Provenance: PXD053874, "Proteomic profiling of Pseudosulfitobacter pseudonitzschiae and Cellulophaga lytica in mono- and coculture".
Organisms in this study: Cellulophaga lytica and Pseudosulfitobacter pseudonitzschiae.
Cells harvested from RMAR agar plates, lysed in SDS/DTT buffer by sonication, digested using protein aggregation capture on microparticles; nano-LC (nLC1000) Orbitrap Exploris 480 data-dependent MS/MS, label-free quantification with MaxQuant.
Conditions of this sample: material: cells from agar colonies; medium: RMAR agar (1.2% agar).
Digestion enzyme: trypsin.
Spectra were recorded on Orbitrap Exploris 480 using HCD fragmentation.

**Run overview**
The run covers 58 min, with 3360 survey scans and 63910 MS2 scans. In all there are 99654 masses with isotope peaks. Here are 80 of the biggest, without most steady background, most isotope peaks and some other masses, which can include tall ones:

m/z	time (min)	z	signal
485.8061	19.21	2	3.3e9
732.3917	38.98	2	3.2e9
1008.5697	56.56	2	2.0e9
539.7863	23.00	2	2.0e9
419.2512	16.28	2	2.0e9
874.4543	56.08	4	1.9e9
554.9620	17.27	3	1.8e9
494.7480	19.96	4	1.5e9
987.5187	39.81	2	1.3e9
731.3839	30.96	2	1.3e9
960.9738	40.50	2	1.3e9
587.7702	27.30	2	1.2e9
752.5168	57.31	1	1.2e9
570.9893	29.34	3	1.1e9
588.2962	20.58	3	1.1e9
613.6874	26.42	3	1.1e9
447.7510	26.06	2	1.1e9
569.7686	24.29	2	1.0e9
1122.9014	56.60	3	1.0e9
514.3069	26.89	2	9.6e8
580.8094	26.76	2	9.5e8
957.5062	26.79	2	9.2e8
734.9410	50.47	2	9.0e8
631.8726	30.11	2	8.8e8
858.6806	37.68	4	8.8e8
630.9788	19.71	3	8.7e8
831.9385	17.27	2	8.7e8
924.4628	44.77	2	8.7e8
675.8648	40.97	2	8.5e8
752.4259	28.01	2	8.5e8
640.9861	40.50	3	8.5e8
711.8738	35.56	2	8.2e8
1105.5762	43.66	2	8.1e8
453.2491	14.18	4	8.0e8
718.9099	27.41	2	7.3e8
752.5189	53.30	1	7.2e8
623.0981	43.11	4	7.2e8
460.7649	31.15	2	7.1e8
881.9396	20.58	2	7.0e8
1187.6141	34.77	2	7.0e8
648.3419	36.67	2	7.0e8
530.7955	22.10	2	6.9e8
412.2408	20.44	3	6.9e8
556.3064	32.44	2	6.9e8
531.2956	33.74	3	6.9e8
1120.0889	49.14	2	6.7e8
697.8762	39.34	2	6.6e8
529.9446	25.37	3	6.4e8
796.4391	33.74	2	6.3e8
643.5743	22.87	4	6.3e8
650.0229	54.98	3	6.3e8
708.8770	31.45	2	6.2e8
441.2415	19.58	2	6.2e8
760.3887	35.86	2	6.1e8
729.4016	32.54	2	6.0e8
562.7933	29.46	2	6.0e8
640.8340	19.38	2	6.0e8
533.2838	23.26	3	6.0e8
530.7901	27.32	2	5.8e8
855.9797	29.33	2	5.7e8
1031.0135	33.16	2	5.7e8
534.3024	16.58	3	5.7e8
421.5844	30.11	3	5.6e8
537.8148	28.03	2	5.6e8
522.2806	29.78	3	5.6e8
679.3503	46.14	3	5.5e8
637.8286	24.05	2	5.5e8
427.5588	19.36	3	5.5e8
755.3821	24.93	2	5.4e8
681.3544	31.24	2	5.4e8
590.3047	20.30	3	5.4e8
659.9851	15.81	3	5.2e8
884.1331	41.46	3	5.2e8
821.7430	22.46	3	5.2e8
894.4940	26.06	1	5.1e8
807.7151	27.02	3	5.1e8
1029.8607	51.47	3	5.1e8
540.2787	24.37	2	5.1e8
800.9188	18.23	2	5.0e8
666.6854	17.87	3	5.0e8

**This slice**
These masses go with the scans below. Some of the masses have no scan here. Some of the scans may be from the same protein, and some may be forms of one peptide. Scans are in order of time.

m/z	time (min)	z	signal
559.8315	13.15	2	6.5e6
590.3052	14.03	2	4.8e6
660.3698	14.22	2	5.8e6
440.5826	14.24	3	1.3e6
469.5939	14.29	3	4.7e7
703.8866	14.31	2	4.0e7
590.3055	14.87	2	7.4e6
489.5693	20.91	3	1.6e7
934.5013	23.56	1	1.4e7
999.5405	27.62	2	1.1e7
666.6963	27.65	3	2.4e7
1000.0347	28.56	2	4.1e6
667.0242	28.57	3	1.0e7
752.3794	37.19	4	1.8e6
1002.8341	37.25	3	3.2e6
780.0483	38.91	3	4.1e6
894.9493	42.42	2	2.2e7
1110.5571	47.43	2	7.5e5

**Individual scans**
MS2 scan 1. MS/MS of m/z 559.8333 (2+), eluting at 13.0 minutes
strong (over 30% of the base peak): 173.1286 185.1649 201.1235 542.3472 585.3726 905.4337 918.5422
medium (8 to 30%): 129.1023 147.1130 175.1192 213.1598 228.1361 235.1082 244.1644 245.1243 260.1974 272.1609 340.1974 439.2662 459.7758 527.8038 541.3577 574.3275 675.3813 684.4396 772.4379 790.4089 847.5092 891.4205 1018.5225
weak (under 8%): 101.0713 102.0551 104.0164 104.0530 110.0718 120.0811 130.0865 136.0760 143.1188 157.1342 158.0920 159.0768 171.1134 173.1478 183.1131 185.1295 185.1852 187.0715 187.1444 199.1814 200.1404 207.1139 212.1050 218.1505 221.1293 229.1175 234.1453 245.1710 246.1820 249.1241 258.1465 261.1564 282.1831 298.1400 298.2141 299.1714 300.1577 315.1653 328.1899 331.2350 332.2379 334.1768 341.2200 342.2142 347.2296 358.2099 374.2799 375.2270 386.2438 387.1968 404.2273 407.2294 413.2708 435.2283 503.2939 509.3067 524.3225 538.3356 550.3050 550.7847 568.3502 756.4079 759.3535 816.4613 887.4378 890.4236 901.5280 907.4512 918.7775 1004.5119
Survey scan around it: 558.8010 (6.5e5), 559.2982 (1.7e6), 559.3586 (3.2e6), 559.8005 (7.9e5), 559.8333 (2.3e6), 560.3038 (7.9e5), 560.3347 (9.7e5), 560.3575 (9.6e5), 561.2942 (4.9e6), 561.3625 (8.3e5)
Leading candidate: TVAYVPNKVK - confident, 99%
From: Adenosylhomocysteinase (ahcY, F0RE81)
Explained peaks: 129.1023 [y1-H2O], 130.0865 [y1-NH3], 136.0760 [imm(Y)], 143.1188 [internal VA-CO], 147.1130 [y1], 171.1134 [internal VA], 173.1286 [a2], 183.1131 [b2-H2O], 201.1235 [b2], 207.1139 [internal AY-CO], 212.1050 [internal PN], 235.1082 [internal AY], 244.1644 [a3], 246.1820 [y2], 272.1609 [b3], 334.1768 [internal VAY], 340.1974 [internal PNK], 342.2142 [internal NKV], 374.2799 [y3], 407.2294 [a4], 435.2283 [b4], 439.2662 [internal VPNK], 459.7758 [y8²⁺], 509.3067 [y9²⁺], 568.3502 [y5-NH3], 585.3726 [y5], 684.4396 [y6], 847.5092 [y7], 901.5280 [y8-NH3], 918.5422 [y8]

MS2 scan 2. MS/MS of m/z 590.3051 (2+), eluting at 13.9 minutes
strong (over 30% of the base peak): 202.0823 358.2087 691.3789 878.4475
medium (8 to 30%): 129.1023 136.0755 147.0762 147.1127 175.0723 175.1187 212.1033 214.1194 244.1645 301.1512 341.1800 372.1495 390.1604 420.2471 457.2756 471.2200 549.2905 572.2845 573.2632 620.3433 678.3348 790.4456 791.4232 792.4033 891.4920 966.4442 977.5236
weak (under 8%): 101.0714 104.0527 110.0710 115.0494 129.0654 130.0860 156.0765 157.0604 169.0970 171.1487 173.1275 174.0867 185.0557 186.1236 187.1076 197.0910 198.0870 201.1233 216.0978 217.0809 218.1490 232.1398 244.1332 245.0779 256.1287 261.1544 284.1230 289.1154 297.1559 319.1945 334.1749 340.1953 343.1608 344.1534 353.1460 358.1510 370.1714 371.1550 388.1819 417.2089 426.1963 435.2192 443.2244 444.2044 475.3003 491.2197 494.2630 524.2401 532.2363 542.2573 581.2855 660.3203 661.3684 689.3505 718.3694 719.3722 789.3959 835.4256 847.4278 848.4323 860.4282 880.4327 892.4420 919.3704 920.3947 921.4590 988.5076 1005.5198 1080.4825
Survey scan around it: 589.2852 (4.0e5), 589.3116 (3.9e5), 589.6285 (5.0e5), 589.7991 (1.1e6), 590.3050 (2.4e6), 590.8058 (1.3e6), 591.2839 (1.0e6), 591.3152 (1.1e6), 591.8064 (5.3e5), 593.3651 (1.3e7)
Leading candidate: SSNTVAYVPNK - confident, 99%
From: Adenosylhomocysteinase (ahcY, F0RE81)
Explained peaks: 129.1023 [y1-H2O], 130.0860 [y1-NH3], 136.0755 [imm(Y)], 147.0762 [a2], 147.1127 [y1], 157.0604 [b2-H2O], 175.0723 [b2], 244.1332 [y2-NH3], 261.1544 [y2], 289.1154 [b3], 334.1749 [internal VAY], 340.1953 [y3-H2O], 341.1800 [y3-NH3], 358.2087 [y3], 372.1495 [b4-H2O], 390.1604 [b4], 457.2756 [y4], 471.2200 [b5-H2O], 494.2630 [y9-H2O²⁺], 542.2573 [b6-H2O], 620.3433 [y5], 691.3789 [y6], 790.4456 [y7], 891.4920 [y8], 988.5076 [y9-NH3], 1005.5198 [y9]

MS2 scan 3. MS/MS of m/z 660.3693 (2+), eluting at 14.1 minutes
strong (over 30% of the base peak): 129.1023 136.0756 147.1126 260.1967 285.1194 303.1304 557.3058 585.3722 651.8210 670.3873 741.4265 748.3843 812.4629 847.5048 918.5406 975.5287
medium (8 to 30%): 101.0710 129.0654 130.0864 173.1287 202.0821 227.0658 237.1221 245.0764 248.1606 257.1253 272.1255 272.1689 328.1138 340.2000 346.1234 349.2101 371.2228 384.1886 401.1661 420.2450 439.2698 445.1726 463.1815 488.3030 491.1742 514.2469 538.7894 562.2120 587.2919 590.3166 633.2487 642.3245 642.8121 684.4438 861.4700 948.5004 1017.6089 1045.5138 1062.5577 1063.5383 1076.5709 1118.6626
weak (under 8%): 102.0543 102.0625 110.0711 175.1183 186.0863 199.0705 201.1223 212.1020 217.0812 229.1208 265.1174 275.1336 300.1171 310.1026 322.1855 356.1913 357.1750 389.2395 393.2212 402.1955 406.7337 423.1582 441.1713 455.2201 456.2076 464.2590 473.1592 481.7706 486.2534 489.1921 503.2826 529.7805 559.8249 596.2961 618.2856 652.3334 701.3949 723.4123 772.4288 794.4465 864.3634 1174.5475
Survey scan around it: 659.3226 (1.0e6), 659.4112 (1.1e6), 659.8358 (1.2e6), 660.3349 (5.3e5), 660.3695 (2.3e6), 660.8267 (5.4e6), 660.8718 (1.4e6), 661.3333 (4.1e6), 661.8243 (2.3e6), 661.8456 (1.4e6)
Compared with scan 1, the neutral mass is about 201.07 Da heavier. Shared peaks include that scan's y1, y5, y6, y7 and y8. Moved by the same mass: that scan's b2 to 402.1955 (b4 here).
Leading candidate: SNTVAYVPNKVK - confident, 99%
From: Adenosylhomocysteinase (ahcY, F0RE81)
Explained peaks: 129.1023 [y1-H2O], 130.0864 [y1-NH3], 136.0756 [imm(Y)], 147.1126 [y1], 202.0821 [b2], 275.1336 [a3], 285.1194 [b3-H2O], 303.1304 [b3], 340.2000 [internal PNK], 384.1886 [b4-H2O], 402.1955 [b4], 439.2698 [internal VPNK], 455.2201 [b5-H2O], 456.2076 [b5-NH3], 585.3722 [y5], 618.2856 [b6-H2O], 684.4438 [y6], 847.5048 [y7], 918.5406 [y8], 1017.6089 [y9], 1118.6626 [y10]

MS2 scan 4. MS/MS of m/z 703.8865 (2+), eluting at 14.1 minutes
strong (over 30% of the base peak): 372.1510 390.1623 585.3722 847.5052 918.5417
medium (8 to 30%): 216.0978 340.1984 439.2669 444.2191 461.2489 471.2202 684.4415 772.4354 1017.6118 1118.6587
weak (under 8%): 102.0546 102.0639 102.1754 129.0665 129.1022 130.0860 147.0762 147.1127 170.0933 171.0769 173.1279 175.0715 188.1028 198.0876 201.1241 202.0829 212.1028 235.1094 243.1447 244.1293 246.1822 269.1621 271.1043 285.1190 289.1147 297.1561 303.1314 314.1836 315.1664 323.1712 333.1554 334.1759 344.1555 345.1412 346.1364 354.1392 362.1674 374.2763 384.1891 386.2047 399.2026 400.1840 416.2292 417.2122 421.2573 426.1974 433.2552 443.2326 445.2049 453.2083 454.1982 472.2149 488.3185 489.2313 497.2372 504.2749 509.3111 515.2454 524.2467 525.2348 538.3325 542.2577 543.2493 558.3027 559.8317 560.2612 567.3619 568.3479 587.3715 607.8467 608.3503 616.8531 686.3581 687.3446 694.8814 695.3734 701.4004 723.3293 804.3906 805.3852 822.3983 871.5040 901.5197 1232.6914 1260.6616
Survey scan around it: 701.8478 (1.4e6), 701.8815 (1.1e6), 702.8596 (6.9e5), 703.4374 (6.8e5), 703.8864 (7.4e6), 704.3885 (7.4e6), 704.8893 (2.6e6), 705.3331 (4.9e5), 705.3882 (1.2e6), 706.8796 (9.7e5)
Relative to scan 3, the neutral mass is about 87.03 Da heavier. The peaks in common include scan 3's y1, y5, y6, y7, y8, y9 and y10. Shifted by that mass: scan 3's b2 to 289.1147 (b3 here), b3 to 390.1623 (b4 here), b4 to 489.2313 (b5 here).
Leading candidate: SSNTVAYVPNKVK - confident, 99%
From: Adenosylhomocysteinase (ahcY, F0RE81)
Explained peaks: 129.1022 [y1-H2O], 130.0860 [y1-NH3], 147.0762 [a2], 147.1127 [y1], 173.1279 [internal TV-CO], 175.0715 [b2], 188.1028 [internal NT-CO], 198.0876 [internal NT-H2O], 201.1241 [internal TV], 202.0829 [internal SN], 212.1028 [internal PN], 216.0978 [internal NT], 235.1094 [internal AY], 243.1447 [internal NK], 246.1822 [y2], 271.1043 [b3-H2O], 285.1190 [internal SNT-H2O], 289.1147 [b3], 297.1561 [internal NTV-H2O], 303.1314 [internal SNT], 315.1664 [internal NTV], 334.1759 [internal VAY], 340.1984 [internal PNK], 362.1674 [a4], 372.1510 [b4-H2O], 374.2763 [y3], 386.2047 [internal NTVA], 390.1623 [b4], 439.2669 [internal VPNK], 471.2202 [b5-H2O], 488.3185 [y4], 489.2313 [b5], 509.3111 [y9²⁺], 542.2577 [b6-H2O], 559.8317 [y10²⁺], 568.3479 [y5-NH3], 585.3722 [y5], 607.8467 [y11-H2O²⁺], 608.3503 [y11-H2O²⁺ iso1], 616.8531 [y11²⁺], 684.4415 [y6], 694.8814 [parent-H2O²⁺], 695.3734 [parent-NH3²⁺], 723.3293 [b7], 804.3906 [b8-H2O], 822.3983 [b8], 847.5052 [y7], 901.5197 [y8-NH3], 918.5417 [y8], 1017.6118 [y9], 1118.6587 [y10], 1232.6914 [y11], 1260.6616 [b12]

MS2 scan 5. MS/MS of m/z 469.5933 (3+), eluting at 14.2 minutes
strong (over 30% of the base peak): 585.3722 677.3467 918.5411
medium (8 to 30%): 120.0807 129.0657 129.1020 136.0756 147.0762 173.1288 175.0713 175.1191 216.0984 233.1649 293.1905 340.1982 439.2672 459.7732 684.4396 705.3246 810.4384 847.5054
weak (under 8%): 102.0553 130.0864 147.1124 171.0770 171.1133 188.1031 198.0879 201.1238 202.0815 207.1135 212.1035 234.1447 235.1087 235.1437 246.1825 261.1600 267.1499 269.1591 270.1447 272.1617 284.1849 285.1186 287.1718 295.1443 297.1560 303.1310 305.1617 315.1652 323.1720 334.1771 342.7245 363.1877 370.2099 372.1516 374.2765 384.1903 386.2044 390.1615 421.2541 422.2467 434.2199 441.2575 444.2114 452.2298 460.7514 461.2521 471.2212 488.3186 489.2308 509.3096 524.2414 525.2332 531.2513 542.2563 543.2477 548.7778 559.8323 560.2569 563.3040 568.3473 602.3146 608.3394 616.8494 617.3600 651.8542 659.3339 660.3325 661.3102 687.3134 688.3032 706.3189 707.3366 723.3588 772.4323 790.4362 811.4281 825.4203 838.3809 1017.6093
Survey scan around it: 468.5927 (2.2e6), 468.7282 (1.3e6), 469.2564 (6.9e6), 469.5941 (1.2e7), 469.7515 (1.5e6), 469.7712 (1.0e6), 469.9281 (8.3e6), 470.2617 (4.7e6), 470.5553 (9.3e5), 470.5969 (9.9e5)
Same neutral mass as scan 4, in a different charge state and at about the same time. The peaks in common include scan 4's y5, y6, y7, y8, y9, y9²⁺, y10²⁺ and y11²⁺.
Leading candidate: SSNTVAYVPNKVK - confident, 99%
From: Adenosylhomocysteinase (ahcY, F0RE81)
Explained peaks: 129.1020 [y1-H2O], 130.0864 [y1-NH3], 136.0756 [imm(Y)], 147.0762 [a2], 147.1124 [y1], 171.1133 [internal VA], 173.1288 [internal TV-CO], 175.0713 [b2], 188.1031 [internal NT-CO], 198.0879 [internal NT-H2O], 201.1238 [internal TV], 202.0815 [internal SN], 207.1135 [internal AY-CO], 212.1035 [internal PN], 216.0984 [internal NT], 235.1087 [internal AY], 246.1825 [y2], 272.1617 [internal TVA], 285.1186 [internal SNT-H2O], 293.1905 [y5²⁺], 297.1560 [internal NTV-H2O], 303.1310 [internal SNT], 315.1652 [internal NTV], 334.1771 [internal VAY], 340.1982 [internal PNK], 342.7245 [y6²⁺], 372.1516 [b4-H2O], 374.2765 [y3], 386.2044 [internal NTVA], 390.1615 [b4], 439.2672 [internal VPNK], 459.7732 [y8²⁺], 471.2212 [b5-H2O], 488.3186 [y4], 489.2308 [b5], 509.3096 [y9²⁺], 542.2563 [b6-H2O], 559.8323 [y10²⁺], 568.3473 [y5-NH3], 585.3722 [y5], 608.3394 [y11-NH3²⁺], 616.8494 [y11²⁺], 651.8542 [y12-NH3²⁺], 684.4396 [y6], 705.3246 [b7-H2O], 847.5054 [y7], 918.5411 [y8], 1017.6093 [y9]
Likely also present: FINTVESK [z=2] - 234.1447 [y2], 261.1600 [b2], 363.1877 [y3], 563.3040 [y5], 677.3467 [y6], 790.4362 [y7]

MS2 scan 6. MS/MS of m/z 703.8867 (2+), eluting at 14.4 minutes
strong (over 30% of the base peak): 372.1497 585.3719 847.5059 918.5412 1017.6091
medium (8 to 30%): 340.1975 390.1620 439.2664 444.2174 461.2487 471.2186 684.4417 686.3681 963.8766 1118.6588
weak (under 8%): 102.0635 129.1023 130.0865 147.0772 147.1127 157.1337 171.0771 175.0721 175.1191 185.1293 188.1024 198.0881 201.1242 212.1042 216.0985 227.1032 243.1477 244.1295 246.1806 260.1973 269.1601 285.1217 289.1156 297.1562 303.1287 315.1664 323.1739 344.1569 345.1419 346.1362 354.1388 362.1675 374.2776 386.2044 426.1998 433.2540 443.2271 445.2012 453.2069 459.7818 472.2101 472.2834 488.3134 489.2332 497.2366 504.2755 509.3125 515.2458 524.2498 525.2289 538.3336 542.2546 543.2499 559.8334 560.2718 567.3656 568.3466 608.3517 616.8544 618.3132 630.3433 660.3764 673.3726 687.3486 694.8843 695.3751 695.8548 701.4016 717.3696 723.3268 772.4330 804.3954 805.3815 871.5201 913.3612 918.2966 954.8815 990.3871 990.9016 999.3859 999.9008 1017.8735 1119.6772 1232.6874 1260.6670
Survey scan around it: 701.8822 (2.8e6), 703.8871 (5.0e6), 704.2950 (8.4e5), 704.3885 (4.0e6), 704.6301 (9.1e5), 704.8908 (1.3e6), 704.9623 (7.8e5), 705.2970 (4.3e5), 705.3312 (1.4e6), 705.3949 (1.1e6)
Same precursor as scan 4 and at about the same time. Recurring here: that scan's y7, y8, y9, y9²⁺, y10, y10²⁺, y11 and y11²⁺.
Leading candidate: SSNTVAYVPNKVK - confident, 99%
From: Adenosylhomocysteinase (ahcY, F0RE81)
Explained peaks: 129.1023 [y1-H2O], 130.0865 [y1-NH3], 147.0772 [a2], 147.1127 [y1], 175.0721 [b2], 188.1024 [internal NT-CO], 198.0881 [internal NT-H2O], 201.1242 [internal TV], 212.1042 [internal PN], 216.0985 [internal NT], 243.1477 [internal NK], 246.1806 [y2], 285.1217 [internal SNT-H2O], 289.1156 [b3], 297.1562 [internal NTV-H2O], 303.1287 [internal SNT], 315.1664 [internal NTV], 340.1975 [internal PNK], 362.1675 [a4], 372.1497 [b4-H2O], 374.2776 [y3], 386.2044 [internal NTVA], 390.1620 [b4], 439.2664 [internal VPNK], 459.7818 [y8²⁺], 471.2186 [b5-H2O], 472.2101 [b5-NH3], 488.3134 [y4], 489.2332 [b5], 509.3125 [y9²⁺], 542.2546 [b6-H2O], 543.2499 [b6-NH3], 559.8334 [y10²⁺], 560.2718 [b6], 568.3466 [y5-NH3], 585.3719 [y5], 608.3517 [y11-NH3²⁺], 616.8544 [y11²⁺], 660.3764 [y12²⁺], 684.4417 [y6], 694.8843 [parent-H2O²⁺], 695.3751 [parent-NH3²⁺], 723.3268 [b7], 804.3954 [b8-H2O], 805.3815 [b8-NH3], 847.5059 [y7], 918.5412 [y8], 1017.6091 [y9], 1118.6588 [y10], 1232.6874 [y11], 1260.6670 [b12]

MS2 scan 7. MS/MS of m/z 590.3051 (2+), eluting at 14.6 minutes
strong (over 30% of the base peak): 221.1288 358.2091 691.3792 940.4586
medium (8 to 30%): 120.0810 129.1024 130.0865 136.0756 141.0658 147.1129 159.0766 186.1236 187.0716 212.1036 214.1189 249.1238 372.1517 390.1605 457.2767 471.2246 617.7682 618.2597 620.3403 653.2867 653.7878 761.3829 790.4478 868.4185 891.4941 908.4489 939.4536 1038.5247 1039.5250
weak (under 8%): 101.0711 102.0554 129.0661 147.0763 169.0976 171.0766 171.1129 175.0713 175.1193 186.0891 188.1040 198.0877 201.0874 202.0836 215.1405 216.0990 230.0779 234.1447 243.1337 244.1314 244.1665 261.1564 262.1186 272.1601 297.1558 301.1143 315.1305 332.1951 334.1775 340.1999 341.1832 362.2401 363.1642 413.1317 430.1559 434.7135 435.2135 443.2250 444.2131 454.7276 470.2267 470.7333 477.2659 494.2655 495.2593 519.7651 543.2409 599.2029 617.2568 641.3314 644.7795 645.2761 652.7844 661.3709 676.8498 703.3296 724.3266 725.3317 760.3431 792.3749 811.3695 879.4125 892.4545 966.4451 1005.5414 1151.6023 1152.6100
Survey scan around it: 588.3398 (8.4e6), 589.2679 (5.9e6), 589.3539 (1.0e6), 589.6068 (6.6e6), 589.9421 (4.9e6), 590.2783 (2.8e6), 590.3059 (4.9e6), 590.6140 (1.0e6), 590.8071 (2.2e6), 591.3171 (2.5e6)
Same precursor as scan 2. The peaks in common include scan 2's y2, y3, y4, y5, y6, y7, y8 and y9.
Leading candidate: SSNTVAYVPNK - confident, 99%
From: Adenosylhomocysteinase (ahcY, F0RE81)
Explained peaks: 129.1024 [y1-H2O], 130.0865 [y1-NH3], 136.0756 [imm(Y)], 147.0763 [a2], 147.1129 [y1], 175.0713 [b2], 244.1314 [y2-NH3], 261.1564 [y2], 272.1601 [internal TVA], 334.1775 [internal VAY], 340.1999 [y3-H2O], 341.1832 [y3-NH3], 358.2091 [y3], 372.1517 [b4-H2O], 390.1605 [b4], 457.2767 [y4], 471.2246 [b5-H2O], 494.2655 [y9-H2O²⁺], 543.2409 [b6-NH3], 620.3403 [y5], 691.3792 [y6], 790.4478 [y7], 891.4941 [y8], 1005.5414 [y9]
Likely also present: ADDNAEIVAGGNYDKSK [z=3] - 187.0716 [b2], 234.1447 [y2], 362.2401 [y3], 477.2659 [y4], 868.4185 [y8], 939.4536 [y9], 1038.5247 [y10], 1151.6023 [y11]

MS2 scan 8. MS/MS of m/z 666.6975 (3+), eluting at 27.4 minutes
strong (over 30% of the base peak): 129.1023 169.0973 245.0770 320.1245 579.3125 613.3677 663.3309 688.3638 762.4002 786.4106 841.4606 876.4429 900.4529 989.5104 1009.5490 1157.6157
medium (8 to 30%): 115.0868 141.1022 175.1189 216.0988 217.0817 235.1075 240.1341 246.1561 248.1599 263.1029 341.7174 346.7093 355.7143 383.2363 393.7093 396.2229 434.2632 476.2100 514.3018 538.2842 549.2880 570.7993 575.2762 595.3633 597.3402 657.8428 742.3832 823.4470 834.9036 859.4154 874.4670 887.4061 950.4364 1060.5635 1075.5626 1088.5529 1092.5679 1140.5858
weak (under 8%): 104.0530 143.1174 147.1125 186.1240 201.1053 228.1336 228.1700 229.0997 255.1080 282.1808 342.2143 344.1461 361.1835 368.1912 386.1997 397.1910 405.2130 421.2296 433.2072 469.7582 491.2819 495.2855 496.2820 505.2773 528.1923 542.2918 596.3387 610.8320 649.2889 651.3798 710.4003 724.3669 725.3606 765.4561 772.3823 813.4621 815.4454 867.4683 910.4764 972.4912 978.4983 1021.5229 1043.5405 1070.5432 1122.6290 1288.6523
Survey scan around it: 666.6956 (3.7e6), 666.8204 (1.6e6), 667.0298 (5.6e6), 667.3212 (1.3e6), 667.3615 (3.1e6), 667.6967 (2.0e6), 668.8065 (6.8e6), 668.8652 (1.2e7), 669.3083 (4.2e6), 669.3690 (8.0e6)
Leading candidate: VKNGTLPMPAINVNDSVTK - confident, 99%
From: Adenosylhomocysteinase (ahcY, F0RE81)
Explained peaks: 104.0530 [imm(M)], 129.1023 [y1-H2O], 141.1022 [internal PA-CO], 147.1125 [y1], 169.0973 [internal PA], 201.1053 [internal PM-CO], 228.1336 [internal IN], 228.1700 [b2], 229.0997 [internal PM], 248.1599 [y2], 282.1808 [internal PAI], 342.2143 [b3], 346.7093 [b7-H2O²⁺], 355.7143 [b7²⁺], 396.2229 [internal PAIN], 397.1910 [internal PMPA], 421.2296 [b8²⁺], 434.2632 [y4], 469.7582 [b9²⁺], 505.2773 [b10²⁺], 549.2880 [y5], 570.7993 [y11-NH3²⁺], 579.3125 [y11²⁺], 595.3633 [b6-H2O], 596.3387 [b6-NH3], 613.3677 [b6], 663.3309 [y6], 762.4002 [y7], 813.4621 [a8], 823.4470 [b8-H2O], 841.4606 [b8], 859.4154 [y8-NH3], 876.4429 [y8], 972.4912 [y9-NH3], 1009.5490 [b10], 1043.5405 [y10-NH3], 1060.5635 [y10], 1122.6290 [b11], 1140.5858 [y11-NH3], 1157.6157 [y11], 1288.6523 [y12]

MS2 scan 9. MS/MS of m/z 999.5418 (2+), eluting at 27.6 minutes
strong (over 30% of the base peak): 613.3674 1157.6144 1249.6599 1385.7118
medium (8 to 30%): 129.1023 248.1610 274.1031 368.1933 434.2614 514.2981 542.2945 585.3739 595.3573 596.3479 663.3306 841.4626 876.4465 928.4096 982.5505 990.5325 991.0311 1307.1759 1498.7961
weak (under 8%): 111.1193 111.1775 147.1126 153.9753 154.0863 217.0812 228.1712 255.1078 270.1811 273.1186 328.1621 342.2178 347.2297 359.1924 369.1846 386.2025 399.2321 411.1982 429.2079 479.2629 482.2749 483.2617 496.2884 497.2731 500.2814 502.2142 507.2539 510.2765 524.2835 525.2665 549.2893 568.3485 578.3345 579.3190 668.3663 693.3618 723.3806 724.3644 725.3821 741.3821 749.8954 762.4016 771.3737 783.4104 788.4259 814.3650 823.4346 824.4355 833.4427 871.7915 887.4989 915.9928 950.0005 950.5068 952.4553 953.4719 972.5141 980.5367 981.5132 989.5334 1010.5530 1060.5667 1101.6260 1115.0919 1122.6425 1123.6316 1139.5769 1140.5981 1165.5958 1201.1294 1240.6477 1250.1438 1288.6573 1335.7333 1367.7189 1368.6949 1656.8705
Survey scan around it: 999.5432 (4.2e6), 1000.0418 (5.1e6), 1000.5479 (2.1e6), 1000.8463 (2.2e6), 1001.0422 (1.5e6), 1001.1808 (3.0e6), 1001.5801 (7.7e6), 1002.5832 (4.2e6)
Same neutral mass as scan 8, at another charge and at about the same time. The peaks in common include that scan's y5, y6, y7, y8, y10, y11, y11²⁺ and y12.
Leading candidate: VKNGTLPMPAINVNDSVTK - confident, 99%
From: Adenosylhomocysteinase (ahcY, F0RE81)
Explained peaks: 129.1023 [y1-H2O], 147.1126 [y1], 228.1712 [b2], 248.1610 [y2], 255.1078 [internal NGT-H2O], 273.1186 [internal NGT], 328.1621 [internal NVN], 342.2178 [b3], 347.2297 [y3], 386.2025 [internal NGTL], 399.2321 [b4], 434.2614 [y4], 482.2749 [b5-H2O], 483.2617 [b5-NH3], 500.2814 [b5], 510.2765 [internal PMPAI], 549.2893 [y5], 579.3190 [y11²⁺], 585.3739 [a6], 595.3573 [b6-H2O], 596.3479 [b6-NH3], 613.3674 [b6], 663.3306 [y6], 668.3663 [b13²⁺], 693.3618 [y13²⁺], 741.3821 [y14-NH3²⁺], 749.8954 [y14²⁺], 762.4016 [y7], 824.4355 [b8-NH3], 841.4626 [b8], 876.4465 [y8], 950.0005 [y18²⁺], 950.5068 [y18²⁺ iso1], 972.5141 [y9-NH3], 989.5334 [y9], 990.5325 [parent-H2O²⁺], 991.0311 [parent-NH3²⁺], 1060.5667 [y10], 1122.6425 [b11], 1140.5981 [y11-NH3], 1157.6144 [y11], 1288.6573 [y12], 1335.7333 [b13], 1367.7189 [y13-H2O], 1368.6949 [y13-NH3], 1385.7118 [y13], 1498.7961 [y14], 1656.8705 [y16]
Likely also present: TDGIDPATGEVIKVDTNGDTIVNNADKVK [z=3] - 217.0812 [b2], 274.1031 [b3], 502.2142 [b5], 788.4259 [y7], 887.4989 [y8], 1101.6260 [y10]

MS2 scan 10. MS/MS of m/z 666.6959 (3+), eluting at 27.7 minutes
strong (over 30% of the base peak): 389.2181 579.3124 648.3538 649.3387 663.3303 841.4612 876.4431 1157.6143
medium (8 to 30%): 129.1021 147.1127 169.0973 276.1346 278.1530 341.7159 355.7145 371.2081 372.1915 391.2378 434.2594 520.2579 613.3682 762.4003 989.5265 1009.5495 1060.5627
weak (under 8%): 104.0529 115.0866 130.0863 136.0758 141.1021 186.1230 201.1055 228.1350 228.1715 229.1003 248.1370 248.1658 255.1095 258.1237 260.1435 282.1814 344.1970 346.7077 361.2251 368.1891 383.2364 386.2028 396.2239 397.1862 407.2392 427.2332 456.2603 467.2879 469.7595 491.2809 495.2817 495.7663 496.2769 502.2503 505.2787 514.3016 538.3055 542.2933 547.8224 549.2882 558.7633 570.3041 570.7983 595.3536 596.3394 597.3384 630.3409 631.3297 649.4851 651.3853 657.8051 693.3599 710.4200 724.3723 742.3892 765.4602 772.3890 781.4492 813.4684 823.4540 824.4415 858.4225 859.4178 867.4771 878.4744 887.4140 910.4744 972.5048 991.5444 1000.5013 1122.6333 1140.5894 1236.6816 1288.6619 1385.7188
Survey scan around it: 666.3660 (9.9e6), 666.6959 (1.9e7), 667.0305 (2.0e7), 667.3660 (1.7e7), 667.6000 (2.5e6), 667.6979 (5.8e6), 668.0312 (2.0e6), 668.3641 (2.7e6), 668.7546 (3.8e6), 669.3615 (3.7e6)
Same neutral mass as scan 9, at another charge and at about the same time. The peaks in common include that scan's y8, y9, y10, y11, y11²⁺, y12, y13 and y13²⁺.
Leading candidate: VKNGTLPMPAINVNDSVTK - confident, 99%
From: Adenosylhomocysteinase (ahcY, F0RE81)
Explained peaks: 104.0529 [imm(M)], 129.1021 [y1-H2O], 130.0863 [y1-NH3], 141.1021 [internal PA-CO], 147.1127 [y1], 169.0973 [internal PA], 201.1055 [internal PM-CO], 228.1350 [internal IN], 228.1715 [b2], 229.1003 [internal PM], 282.1814 [internal PAI], 346.7077 [b7-H2O²⁺], 355.7145 [b7²⁺], 386.2028 [internal NGTL], 396.2239 [internal PAIN], 434.2594 [y4], 469.7595 [b9²⁺], 496.2769 [b10-H2O²⁺], 505.2787 [b10²⁺], 549.2882 [y5], 570.3041 [y11-H2O²⁺], 570.7983 [y11-NH3²⁺], 579.3124 [y11²⁺], 595.3536 [b6-H2O], 596.3394 [b6-NH3], 613.3682 [b6], 663.3303 [y6], 693.3599 [y13²⁺], 710.4200 [b7], 762.4003 [y7], 813.4684 [a8], 823.4540 [b8-H2O], 824.4415 [b8-NH3], 841.4612 [b8], 859.4178 [y8-NH3], 876.4431 [y8], 972.5048 [y9-NH3], 989.5265 [y9], 991.5444 [b10-H2O], 1009.5495 [b10], 1060.5627 [y10], 1122.6333 [b11], 1140.5894 [y11-NH3], 1157.6143 [y11], 1236.6816 [b12], 1288.6619 [y12], 1385.7188 [y13]

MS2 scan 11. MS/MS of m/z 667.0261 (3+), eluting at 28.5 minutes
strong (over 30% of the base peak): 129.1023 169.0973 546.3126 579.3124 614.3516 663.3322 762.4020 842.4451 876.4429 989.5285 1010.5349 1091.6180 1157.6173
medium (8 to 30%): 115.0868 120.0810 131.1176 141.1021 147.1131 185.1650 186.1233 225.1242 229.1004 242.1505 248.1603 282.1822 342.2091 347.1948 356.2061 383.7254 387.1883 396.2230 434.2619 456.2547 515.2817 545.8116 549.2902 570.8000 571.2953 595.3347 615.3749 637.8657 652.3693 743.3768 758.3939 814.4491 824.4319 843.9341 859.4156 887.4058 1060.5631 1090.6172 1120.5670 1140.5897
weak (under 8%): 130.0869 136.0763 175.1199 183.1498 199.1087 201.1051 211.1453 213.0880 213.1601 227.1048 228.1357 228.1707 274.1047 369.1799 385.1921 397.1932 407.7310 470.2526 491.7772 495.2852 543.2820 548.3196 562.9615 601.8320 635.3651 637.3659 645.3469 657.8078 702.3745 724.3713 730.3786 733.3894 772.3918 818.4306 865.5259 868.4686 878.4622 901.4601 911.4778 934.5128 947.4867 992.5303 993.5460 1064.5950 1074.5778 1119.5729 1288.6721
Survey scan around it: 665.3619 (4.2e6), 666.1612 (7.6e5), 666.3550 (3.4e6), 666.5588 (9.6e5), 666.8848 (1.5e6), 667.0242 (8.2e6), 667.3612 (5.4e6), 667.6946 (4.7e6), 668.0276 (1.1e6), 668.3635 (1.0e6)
Against scan 8, the neutral mass is about 0.99 Da heavier. Shared peaks include scan 8's y4, y5, y6, y7, y8, y10, y11 and y11²⁺. Shifted by that mass, divided by the ion's charge: scan 8's b6 to 614.3516, b7²⁺ to 356.2061, b8 to 842.4451, b9²⁺ to 470.2526, b10 to 1010.5349.
Leading candidate: VKN[+0.9840]GTLPMPAINVNDSVTK - fairly confident, 85% / something unlisted - doubtful, 15%
From: Adenosylhomocysteinase (ahcY, F0RE81)
Explained peaks: 129.1023 [y1-H2O], 130.0869 [y1-NH3], 141.1021 [internal PA-CO], 147.1131 [y1], 169.0973 [internal PA], 201.1051 [internal PM-CO], 211.1453 [b2-NH3], 228.1357 [internal IN], 228.1707 [b2], 229.1004 [internal PM], 248.1603 [y2], 274.1047 [internal N[+0.9840]GT], 282.1822 [internal PAI], 356.2061 [b7²⁺], 387.1883 [internal N[+0.9840]GTL], 396.2230 [internal PAIN], 397.1932 [internal PMPA], 434.2619 [y4], 470.2526 [b9²⁺], 549.2902 [y5], 570.8000 [y11-NH3²⁺], 579.3124 [y11²⁺], 614.3516 [b6], 663.3322 [y6], 762.4020 [y7], 814.4491 [a8], 824.4319 [b8-H2O], 842.4451 [b8], 859.4156 [y8-NH3], 876.4429 [y8], 989.5285 [y9], 992.5303 [b10-H2O], 1010.5349 [b10], 1060.5631 [y10], 1140.5897 [y11-NH3], 1157.6173 [y11]

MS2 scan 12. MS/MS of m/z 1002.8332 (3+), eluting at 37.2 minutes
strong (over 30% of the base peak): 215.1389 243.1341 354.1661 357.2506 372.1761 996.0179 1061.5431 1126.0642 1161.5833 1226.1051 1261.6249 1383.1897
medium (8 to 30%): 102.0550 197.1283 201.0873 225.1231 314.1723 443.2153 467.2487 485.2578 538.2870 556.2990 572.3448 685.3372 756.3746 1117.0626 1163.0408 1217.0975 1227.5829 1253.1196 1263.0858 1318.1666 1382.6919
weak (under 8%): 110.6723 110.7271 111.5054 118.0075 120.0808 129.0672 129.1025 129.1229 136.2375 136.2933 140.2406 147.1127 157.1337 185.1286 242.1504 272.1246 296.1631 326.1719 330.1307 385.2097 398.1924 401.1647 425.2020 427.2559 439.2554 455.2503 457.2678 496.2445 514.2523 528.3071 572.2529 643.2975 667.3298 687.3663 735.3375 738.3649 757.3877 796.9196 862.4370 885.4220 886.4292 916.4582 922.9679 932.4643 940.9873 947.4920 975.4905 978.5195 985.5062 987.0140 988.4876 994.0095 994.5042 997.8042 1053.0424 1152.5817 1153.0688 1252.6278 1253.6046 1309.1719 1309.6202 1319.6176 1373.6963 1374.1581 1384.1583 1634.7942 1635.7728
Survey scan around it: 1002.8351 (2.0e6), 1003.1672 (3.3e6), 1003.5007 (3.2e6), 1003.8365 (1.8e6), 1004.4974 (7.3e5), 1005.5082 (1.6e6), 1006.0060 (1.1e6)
Leading candidate: EIELAEAEMPGLMSLREEYKDSQPLK - confident, 99%
From: Adenosylhomocysteinase (ahcY, F0RE81)
Explained peaks: 102.0550 [a1], 129.1025 [y1-H2O], 147.1127 [y1], 157.1337 [internal LA-CO], 185.1286 [internal LA], 201.0873 [internal AE], 215.1389 [a2], 225.1231 [b2-H2O], 243.1341 [b2], 272.1246 [internal AEA], 296.1631 [internal ELA-H2O], 314.1723 [internal ELA], 330.1307 [internal EAE], 354.1661 [b3-H2O], 357.2506 [y3], 372.1761 [b3], 385.2097 [internal LAEA], 401.1647 [internal AEAE], 427.2559 [internal IELA], 443.2153 [internal ELAE], 457.2678 [a4], 467.2487 [b4-H2O], 485.2578 [b4], 528.3071 [a5], 538.2870 [b5-H2O], 556.2990 [b5], 572.3448 [y5], 667.3298 [b6-H2O], 685.3372 [b6], 687.3663 [y6], 738.3649 [b7-H2O], 756.3746 [b7], 796.9196 [y13²⁺], 862.4370 [y14²⁺], 885.4220 [b8], 886.4292 [b8 iso1], 947.4920 [y16²⁺], 978.5195 [y8], 987.0140 [y17-H2O²⁺], 996.0179 [y17²⁺], 1053.0424 [y18-NH3²⁺], 1061.5431 [y18²⁺], 1117.0626 [y19-H2O²⁺], 1126.0642 [y19²⁺], 1152.5817 [y20-H2O²⁺], 1153.0688 [y20-NH3²⁺], 1161.5833 [y20²⁺], 1217.0975 [y21-H2O²⁺], 1226.1051 [y21²⁺], 1252.6278 [y22-H2O²⁺], 1253.1196 [y22-NH3²⁺], 1261.6249 [y22²⁺], 1309.1719 [y23-H2O²⁺], 1318.1666 [y23²⁺], 1373.6963 [y24-H2O²⁺], 1374.1581 [b24²⁺], 1382.6919 [y24²⁺], 1383.1897 [y24²⁺ iso1]

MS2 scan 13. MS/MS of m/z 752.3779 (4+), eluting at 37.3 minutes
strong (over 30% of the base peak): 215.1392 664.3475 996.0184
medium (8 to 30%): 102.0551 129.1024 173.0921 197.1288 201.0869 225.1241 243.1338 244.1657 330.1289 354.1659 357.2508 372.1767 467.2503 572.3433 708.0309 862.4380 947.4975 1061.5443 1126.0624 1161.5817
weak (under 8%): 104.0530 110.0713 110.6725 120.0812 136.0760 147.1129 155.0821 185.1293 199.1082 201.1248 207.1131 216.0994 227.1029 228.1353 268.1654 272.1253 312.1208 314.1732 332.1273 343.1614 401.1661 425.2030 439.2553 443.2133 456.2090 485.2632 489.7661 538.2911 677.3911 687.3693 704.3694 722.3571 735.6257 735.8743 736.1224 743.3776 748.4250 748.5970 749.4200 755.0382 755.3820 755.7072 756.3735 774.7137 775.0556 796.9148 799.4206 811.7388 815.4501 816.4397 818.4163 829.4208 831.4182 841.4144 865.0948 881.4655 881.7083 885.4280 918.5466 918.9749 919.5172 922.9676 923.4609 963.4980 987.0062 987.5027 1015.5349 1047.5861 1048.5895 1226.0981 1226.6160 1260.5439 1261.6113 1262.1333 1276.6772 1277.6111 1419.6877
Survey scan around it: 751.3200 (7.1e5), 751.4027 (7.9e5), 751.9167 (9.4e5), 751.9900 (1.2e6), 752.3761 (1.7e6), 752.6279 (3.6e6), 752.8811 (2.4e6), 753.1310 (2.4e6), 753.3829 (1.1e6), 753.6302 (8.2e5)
Same neutral mass as scan 12, at another charge and at about the same time. Shared peaks include that scan's y13²⁺, y14²⁺, y16²⁺, y17²⁺, y18²⁺, y19²⁺, y20²⁺ and y21²⁺.
Leading candidate: EIELAEAEMPGLMSLREEYKDSQPLK - confident, 99%
From: Adenosylhomocysteinase (ahcY, F0RE81)
Explained peaks: 102.0551 [a1], 104.0530 [imm(M)], 129.1024 [y1-H2O], 136.0760 [imm(Y)], 147.1129 [y1], 155.0821 [internal PG], 173.0921 [internal AE-CO], 185.1293 [internal LA], 201.0869 [internal AE], 201.1248 [internal SL], 215.1392 [a2], 216.0994 [internal SQ], 225.1241 [b2-H2O], 243.1338 [b2], 268.1654 [internal PGL], 272.1253 [internal AEA], 312.1208 [internal EAE-H2O], 314.1732 [internal ELA], 330.1289 [internal EAE], 332.1273 [internal AEM], 354.1659 [b3-H2O], 357.2508 [y3], 372.1767 [b3], 401.1661 [internal AEAE], 443.2133 [internal ELAE], 467.2503 [b4-H2O], 485.2632 [b4], 489.7661 [y8²⁺], 538.2911 [b5-H2O], 572.3433 [y5], 664.3475 [y17³⁺], 687.3693 [y6], 708.0309 [y18³⁺], 756.3735 [b7], 774.7137 [y20³⁺], 796.9148 [y13²⁺], 815.4501 [y7], 841.4144 [b22³⁺], 862.4380 [y14²⁺], 885.4280 [b8], 918.9749 [y15²⁺], 947.4975 [y16²⁺], 987.0062 [y17-H2O²⁺], 987.5027 [y17-NH3²⁺], 996.0184 [y17²⁺], 1061.5443 [y18²⁺], 1126.0624 [y19²⁺], 1161.5817 [y20²⁺], 1226.0981 [y21²⁺], 1261.6113 [b22²⁺]

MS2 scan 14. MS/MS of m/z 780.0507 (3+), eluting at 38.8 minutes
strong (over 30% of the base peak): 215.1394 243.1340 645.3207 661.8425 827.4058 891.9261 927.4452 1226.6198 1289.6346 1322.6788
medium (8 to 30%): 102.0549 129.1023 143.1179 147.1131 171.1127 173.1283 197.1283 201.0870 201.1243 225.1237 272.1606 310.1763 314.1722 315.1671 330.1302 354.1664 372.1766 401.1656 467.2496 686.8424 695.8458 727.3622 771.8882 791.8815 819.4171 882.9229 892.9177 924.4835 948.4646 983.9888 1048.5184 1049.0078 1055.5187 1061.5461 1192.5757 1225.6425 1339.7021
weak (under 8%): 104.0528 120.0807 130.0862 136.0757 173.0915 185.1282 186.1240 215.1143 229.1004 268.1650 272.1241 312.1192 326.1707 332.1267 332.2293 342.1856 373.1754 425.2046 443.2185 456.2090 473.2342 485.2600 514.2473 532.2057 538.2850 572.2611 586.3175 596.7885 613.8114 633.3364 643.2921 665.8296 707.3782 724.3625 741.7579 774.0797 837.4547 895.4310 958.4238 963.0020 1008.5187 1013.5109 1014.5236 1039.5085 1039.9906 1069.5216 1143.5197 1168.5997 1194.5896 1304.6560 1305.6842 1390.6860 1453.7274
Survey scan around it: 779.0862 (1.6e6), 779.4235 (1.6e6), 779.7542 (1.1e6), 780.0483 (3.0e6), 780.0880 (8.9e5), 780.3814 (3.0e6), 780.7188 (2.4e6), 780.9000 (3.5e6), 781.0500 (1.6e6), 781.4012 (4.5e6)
Against scan 12, the neutral mass is about 668.35 Da lighter. Recurring here: that scan's b2, b3, b4 and y1. Shifted by that mass, divided by the ion's charge: scan 12's y8 to 310.1763 (y2 here), y17²⁺ to 661.8425 (y11²⁺ here), y18²⁺ to 727.3622 (y12²⁺ here), y19²⁺ to 791.8815 (y13²⁺ here), y20²⁺ to 827.4058 (y14²⁺ here).
Leading candidate: EIELAEAEMPGLMSLREEYK - confident, 99%
From: Adenosylhomocysteinase (ahcY, F0RE81)
Explained peaks: 102.0549 [a1], 104.0528 [imm(M)], 129.1023 [y1-H2O], 130.0862 [y1-NH3], 136.0757 [imm(Y)], 147.1131 [y1], 173.0915 [internal AE-CO], 173.1283 [internal SL-CO], 185.1282 [internal LA], 201.0870 [internal AE], 201.1243 [internal SL], 215.1394 [a2], 225.1237 [b2-H2O], 229.1004 [internal MP], 243.1340 [b2], 268.1650 [internal PGL], 272.1241 [internal AEA], 310.1763 [y2], 312.1192 [internal EAE-H2O], 314.1722 [internal ELA], 330.1302 [internal EAE], 332.1267 [internal AEM], 354.1664 [b3-H2O], 372.1766 [b3], 401.1656 [internal AEAE], 467.2496 [b4-H2O], 485.2600 [b4], 538.2850 [b5-H2O], 661.8425 [y11²⁺], 724.3625 [y5], 727.3622 [y12²⁺], 791.8815 [y13²⁺], 827.4058 [y14²⁺], 837.4547 [y6], 882.9229 [y15-H2O²⁺], 891.9261 [y15²⁺], 924.4835 [y7], 927.4452 [y16²⁺], 983.9888 [y17²⁺], 1039.5085 [y18-H2O²⁺], 1039.9906 [y18-NH3²⁺], 1048.5184 [y18²⁺], 1055.5187 [y8], 1168.5997 [y9], 1304.6560 [y11-H2O], 1322.6788 [y11], 1453.7274 [y12]
Likely also present: GLTPMLEWWDGKK [z=2] - 171.1127 [b2], 272.1606 [b3], 332.2293 [y3], 633.3364 [y5], 819.4171 [y6], 948.4646 [y7], 1061.5461 [y8], 1192.5757 [y9], 1289.6346 [y10], 1390.6860 [y11]

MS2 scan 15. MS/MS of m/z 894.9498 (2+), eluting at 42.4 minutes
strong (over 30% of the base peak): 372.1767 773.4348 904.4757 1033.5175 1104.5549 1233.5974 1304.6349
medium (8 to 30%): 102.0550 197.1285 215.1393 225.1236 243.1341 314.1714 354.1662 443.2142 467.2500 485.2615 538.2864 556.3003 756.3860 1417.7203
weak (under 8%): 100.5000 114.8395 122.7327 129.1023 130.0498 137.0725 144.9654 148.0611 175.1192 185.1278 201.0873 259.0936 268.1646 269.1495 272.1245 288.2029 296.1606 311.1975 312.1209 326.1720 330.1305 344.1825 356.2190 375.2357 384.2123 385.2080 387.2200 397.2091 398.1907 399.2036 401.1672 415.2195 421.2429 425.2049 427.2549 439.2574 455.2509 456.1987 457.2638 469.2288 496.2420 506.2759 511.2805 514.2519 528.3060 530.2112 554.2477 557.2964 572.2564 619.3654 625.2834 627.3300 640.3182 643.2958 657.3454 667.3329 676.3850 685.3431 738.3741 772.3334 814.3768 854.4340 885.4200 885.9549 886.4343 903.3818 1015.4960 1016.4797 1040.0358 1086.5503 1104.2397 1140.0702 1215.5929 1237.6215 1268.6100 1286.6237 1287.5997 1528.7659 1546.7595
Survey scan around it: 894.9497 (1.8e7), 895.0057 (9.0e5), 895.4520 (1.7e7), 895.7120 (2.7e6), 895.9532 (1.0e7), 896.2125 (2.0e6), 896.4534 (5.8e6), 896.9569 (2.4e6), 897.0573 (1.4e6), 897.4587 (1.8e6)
Relative to scan 14, this peptide measures about 549.25 Da lighter. The peaks in common include that scan's b2, b3 and b4. Moved by the same mass: that scan's y5 to 175.1192 (y1 here), y6 to 288.2029 (y2 here), y7 to 375.2357 (y3 here), y8 to 506.2759 (y4 here), y9 to 619.3654 (y5 here).
Leading candidate: EIELAEAEMPGLMSLR - confident, 99%
From: Adenosylhomocysteinase (ahcY, F0RE81)
Explained peaks: 102.0550 [a1], 175.1192 [y1], 185.1278 [internal LA], 201.0873 [internal AE], 215.1393 [a2], 225.1236 [b2-H2O], 243.1341 [b2], 268.1646 [internal PGL], 272.1245 [internal AEA], 288.2029 [y2], 296.1606 [internal ELA-H2O], 312.1209 [internal EAE-H2O], 314.1714 [internal ELA], 330.1305 [internal EAE], 344.1825 [a3], 354.1662 [b3-H2O], 356.2190 [internal IEL], 372.1767 [b3], 375.2357 [y3], 385.2080 [internal LAEA], 399.2036 [internal MPGL], 401.1672 [internal AEAE], 427.2549 [internal IELA], 443.2142 [internal ELAE], 457.2638 [a4], 467.2500 [b4-H2O], 485.2615 [b4], 506.2759 [y4], 528.3060 [a5], 538.2864 [b5-H2O], 556.3003 [b5], 619.3654 [y5], 657.3454 [a6], 667.3329 [b6-H2O], 676.3850 [y6], 685.3431 [b6], 738.3741 [b7-H2O], 773.4348 [y7], 885.4200 [b8], 886.4343 [parent-NH3²⁺], 904.4757 [y8], 1033.5175 [y9], 1086.5503 [y10-H2O], 1104.5549 [y10], 1215.5929 [y11-H2O], 1233.5974 [y11], 1286.6237 [y12-H2O], 1287.5997 [y12-NH3], 1304.6349 [y12], 1417.7203 [y13], 1546.7595 [y14]

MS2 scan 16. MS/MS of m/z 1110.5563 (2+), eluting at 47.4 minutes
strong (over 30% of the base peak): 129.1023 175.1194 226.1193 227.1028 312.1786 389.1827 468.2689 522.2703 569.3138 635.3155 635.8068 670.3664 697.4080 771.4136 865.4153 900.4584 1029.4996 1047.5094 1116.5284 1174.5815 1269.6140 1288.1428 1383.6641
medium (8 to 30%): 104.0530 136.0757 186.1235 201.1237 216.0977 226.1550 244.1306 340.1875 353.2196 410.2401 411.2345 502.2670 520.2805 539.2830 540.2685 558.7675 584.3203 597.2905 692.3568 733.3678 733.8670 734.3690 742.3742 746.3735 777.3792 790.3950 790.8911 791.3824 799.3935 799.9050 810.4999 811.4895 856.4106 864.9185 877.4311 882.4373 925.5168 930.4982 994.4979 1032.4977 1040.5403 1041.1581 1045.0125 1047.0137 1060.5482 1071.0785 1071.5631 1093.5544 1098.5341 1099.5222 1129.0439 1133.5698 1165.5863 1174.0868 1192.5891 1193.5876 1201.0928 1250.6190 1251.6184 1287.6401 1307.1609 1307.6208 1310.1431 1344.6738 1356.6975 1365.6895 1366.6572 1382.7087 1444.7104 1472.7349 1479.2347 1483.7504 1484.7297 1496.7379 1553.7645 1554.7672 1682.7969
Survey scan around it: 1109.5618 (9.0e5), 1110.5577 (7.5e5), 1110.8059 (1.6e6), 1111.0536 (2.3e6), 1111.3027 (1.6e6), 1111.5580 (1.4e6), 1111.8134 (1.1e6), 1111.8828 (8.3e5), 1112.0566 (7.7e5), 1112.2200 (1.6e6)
Leading candidate: KPLNMILDDGGDLTN[+0.9840]M[+15.9949]VLDK at M+1 - leaning, 75% / KPLNMILDDGGDLTNM[+15.9949]VLDK at M+2 - doubtful, 15%
The 1 Da shift has two readings: isotope or deamidation.
From: Adenosylhomocysteinase (ahcY, F0RE81)
Explained peaks for the first candidate: 104.0530 [imm(M)], 129.1023 [y1-H2O], 226.1550 [b2], 244.1306 [y2-H2O], 584.3203 [b5], 635.3155 [b12²⁺], 697.4080 [b6], 733.3678 [b14-H2O²⁺], 733.8670 [b14-NH3²⁺], 734.3690 [b14-NH3²⁺ iso1], 742.3742 [b14²⁺], 790.8911 [b15-H2O²⁺], 791.3824 [b15-NH3²⁺], 799.9050 [b15²⁺], 810.4999 [b7], 925.5168 [b8], 1040.5403 [b9], 1047.5094 [y9-H2O], 1251.6184 [b12-H2O], 1269.6140 [b12], 1365.6895 [b13-NH3], 1382.7087 [b13], 1483.7504 [b14]

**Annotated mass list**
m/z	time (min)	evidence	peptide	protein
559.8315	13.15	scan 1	TVAYVPNKVK	ahcY
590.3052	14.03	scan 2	SSNTVAYVPNK	ahcY
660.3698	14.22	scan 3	SNTVAYVPNKVK	ahcY
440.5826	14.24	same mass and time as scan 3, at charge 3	SNTVAYVPNKVK	ahcY
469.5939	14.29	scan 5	SSNTVAYVPNKVK	ahcY
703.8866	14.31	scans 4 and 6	SSNTVAYVPNKVK	ahcY
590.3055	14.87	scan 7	SSNTVAYVPNK	ahcY
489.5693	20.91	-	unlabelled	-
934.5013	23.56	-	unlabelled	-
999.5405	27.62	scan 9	VKNGTLPMPAINVNDSVTK	ahcY
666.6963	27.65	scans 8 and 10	VKNGTLPMPAINVNDSVTK	ahcY
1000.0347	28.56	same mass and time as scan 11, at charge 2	VKN[+0.9840]GTLPMPAINVNDSVTK	ahcY
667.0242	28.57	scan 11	VKN[+0.9840]GTLPMPAINVNDSVTK	ahcY
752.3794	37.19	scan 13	EIELAEAEMPGLMSLREEYKDSQPLK	ahcY
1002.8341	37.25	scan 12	EIELAEAEMPGLMSLREEYKDSQPLK	ahcY
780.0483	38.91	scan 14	EIELAEAEMPGLMSLREEYK	ahcY
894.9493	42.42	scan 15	EIELAEAEMPGLMSLR	ahcY
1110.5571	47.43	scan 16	KPLNMILDDGGDLTN[+0.9840]M[+15.9949]VLDK at M+1 (uncertain)	ahcY

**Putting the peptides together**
- Scans 1, 2, 3, 4, 5, 6, 7, 8, 9, 10, 11, 12, 13, 14, 15 and 16: 9 peptides of Adenosylhomocysteinase (ahcY, F0RE81). These scans cover residues 2-14, 25-50, 129-148 and 174-192 of its 438 residues.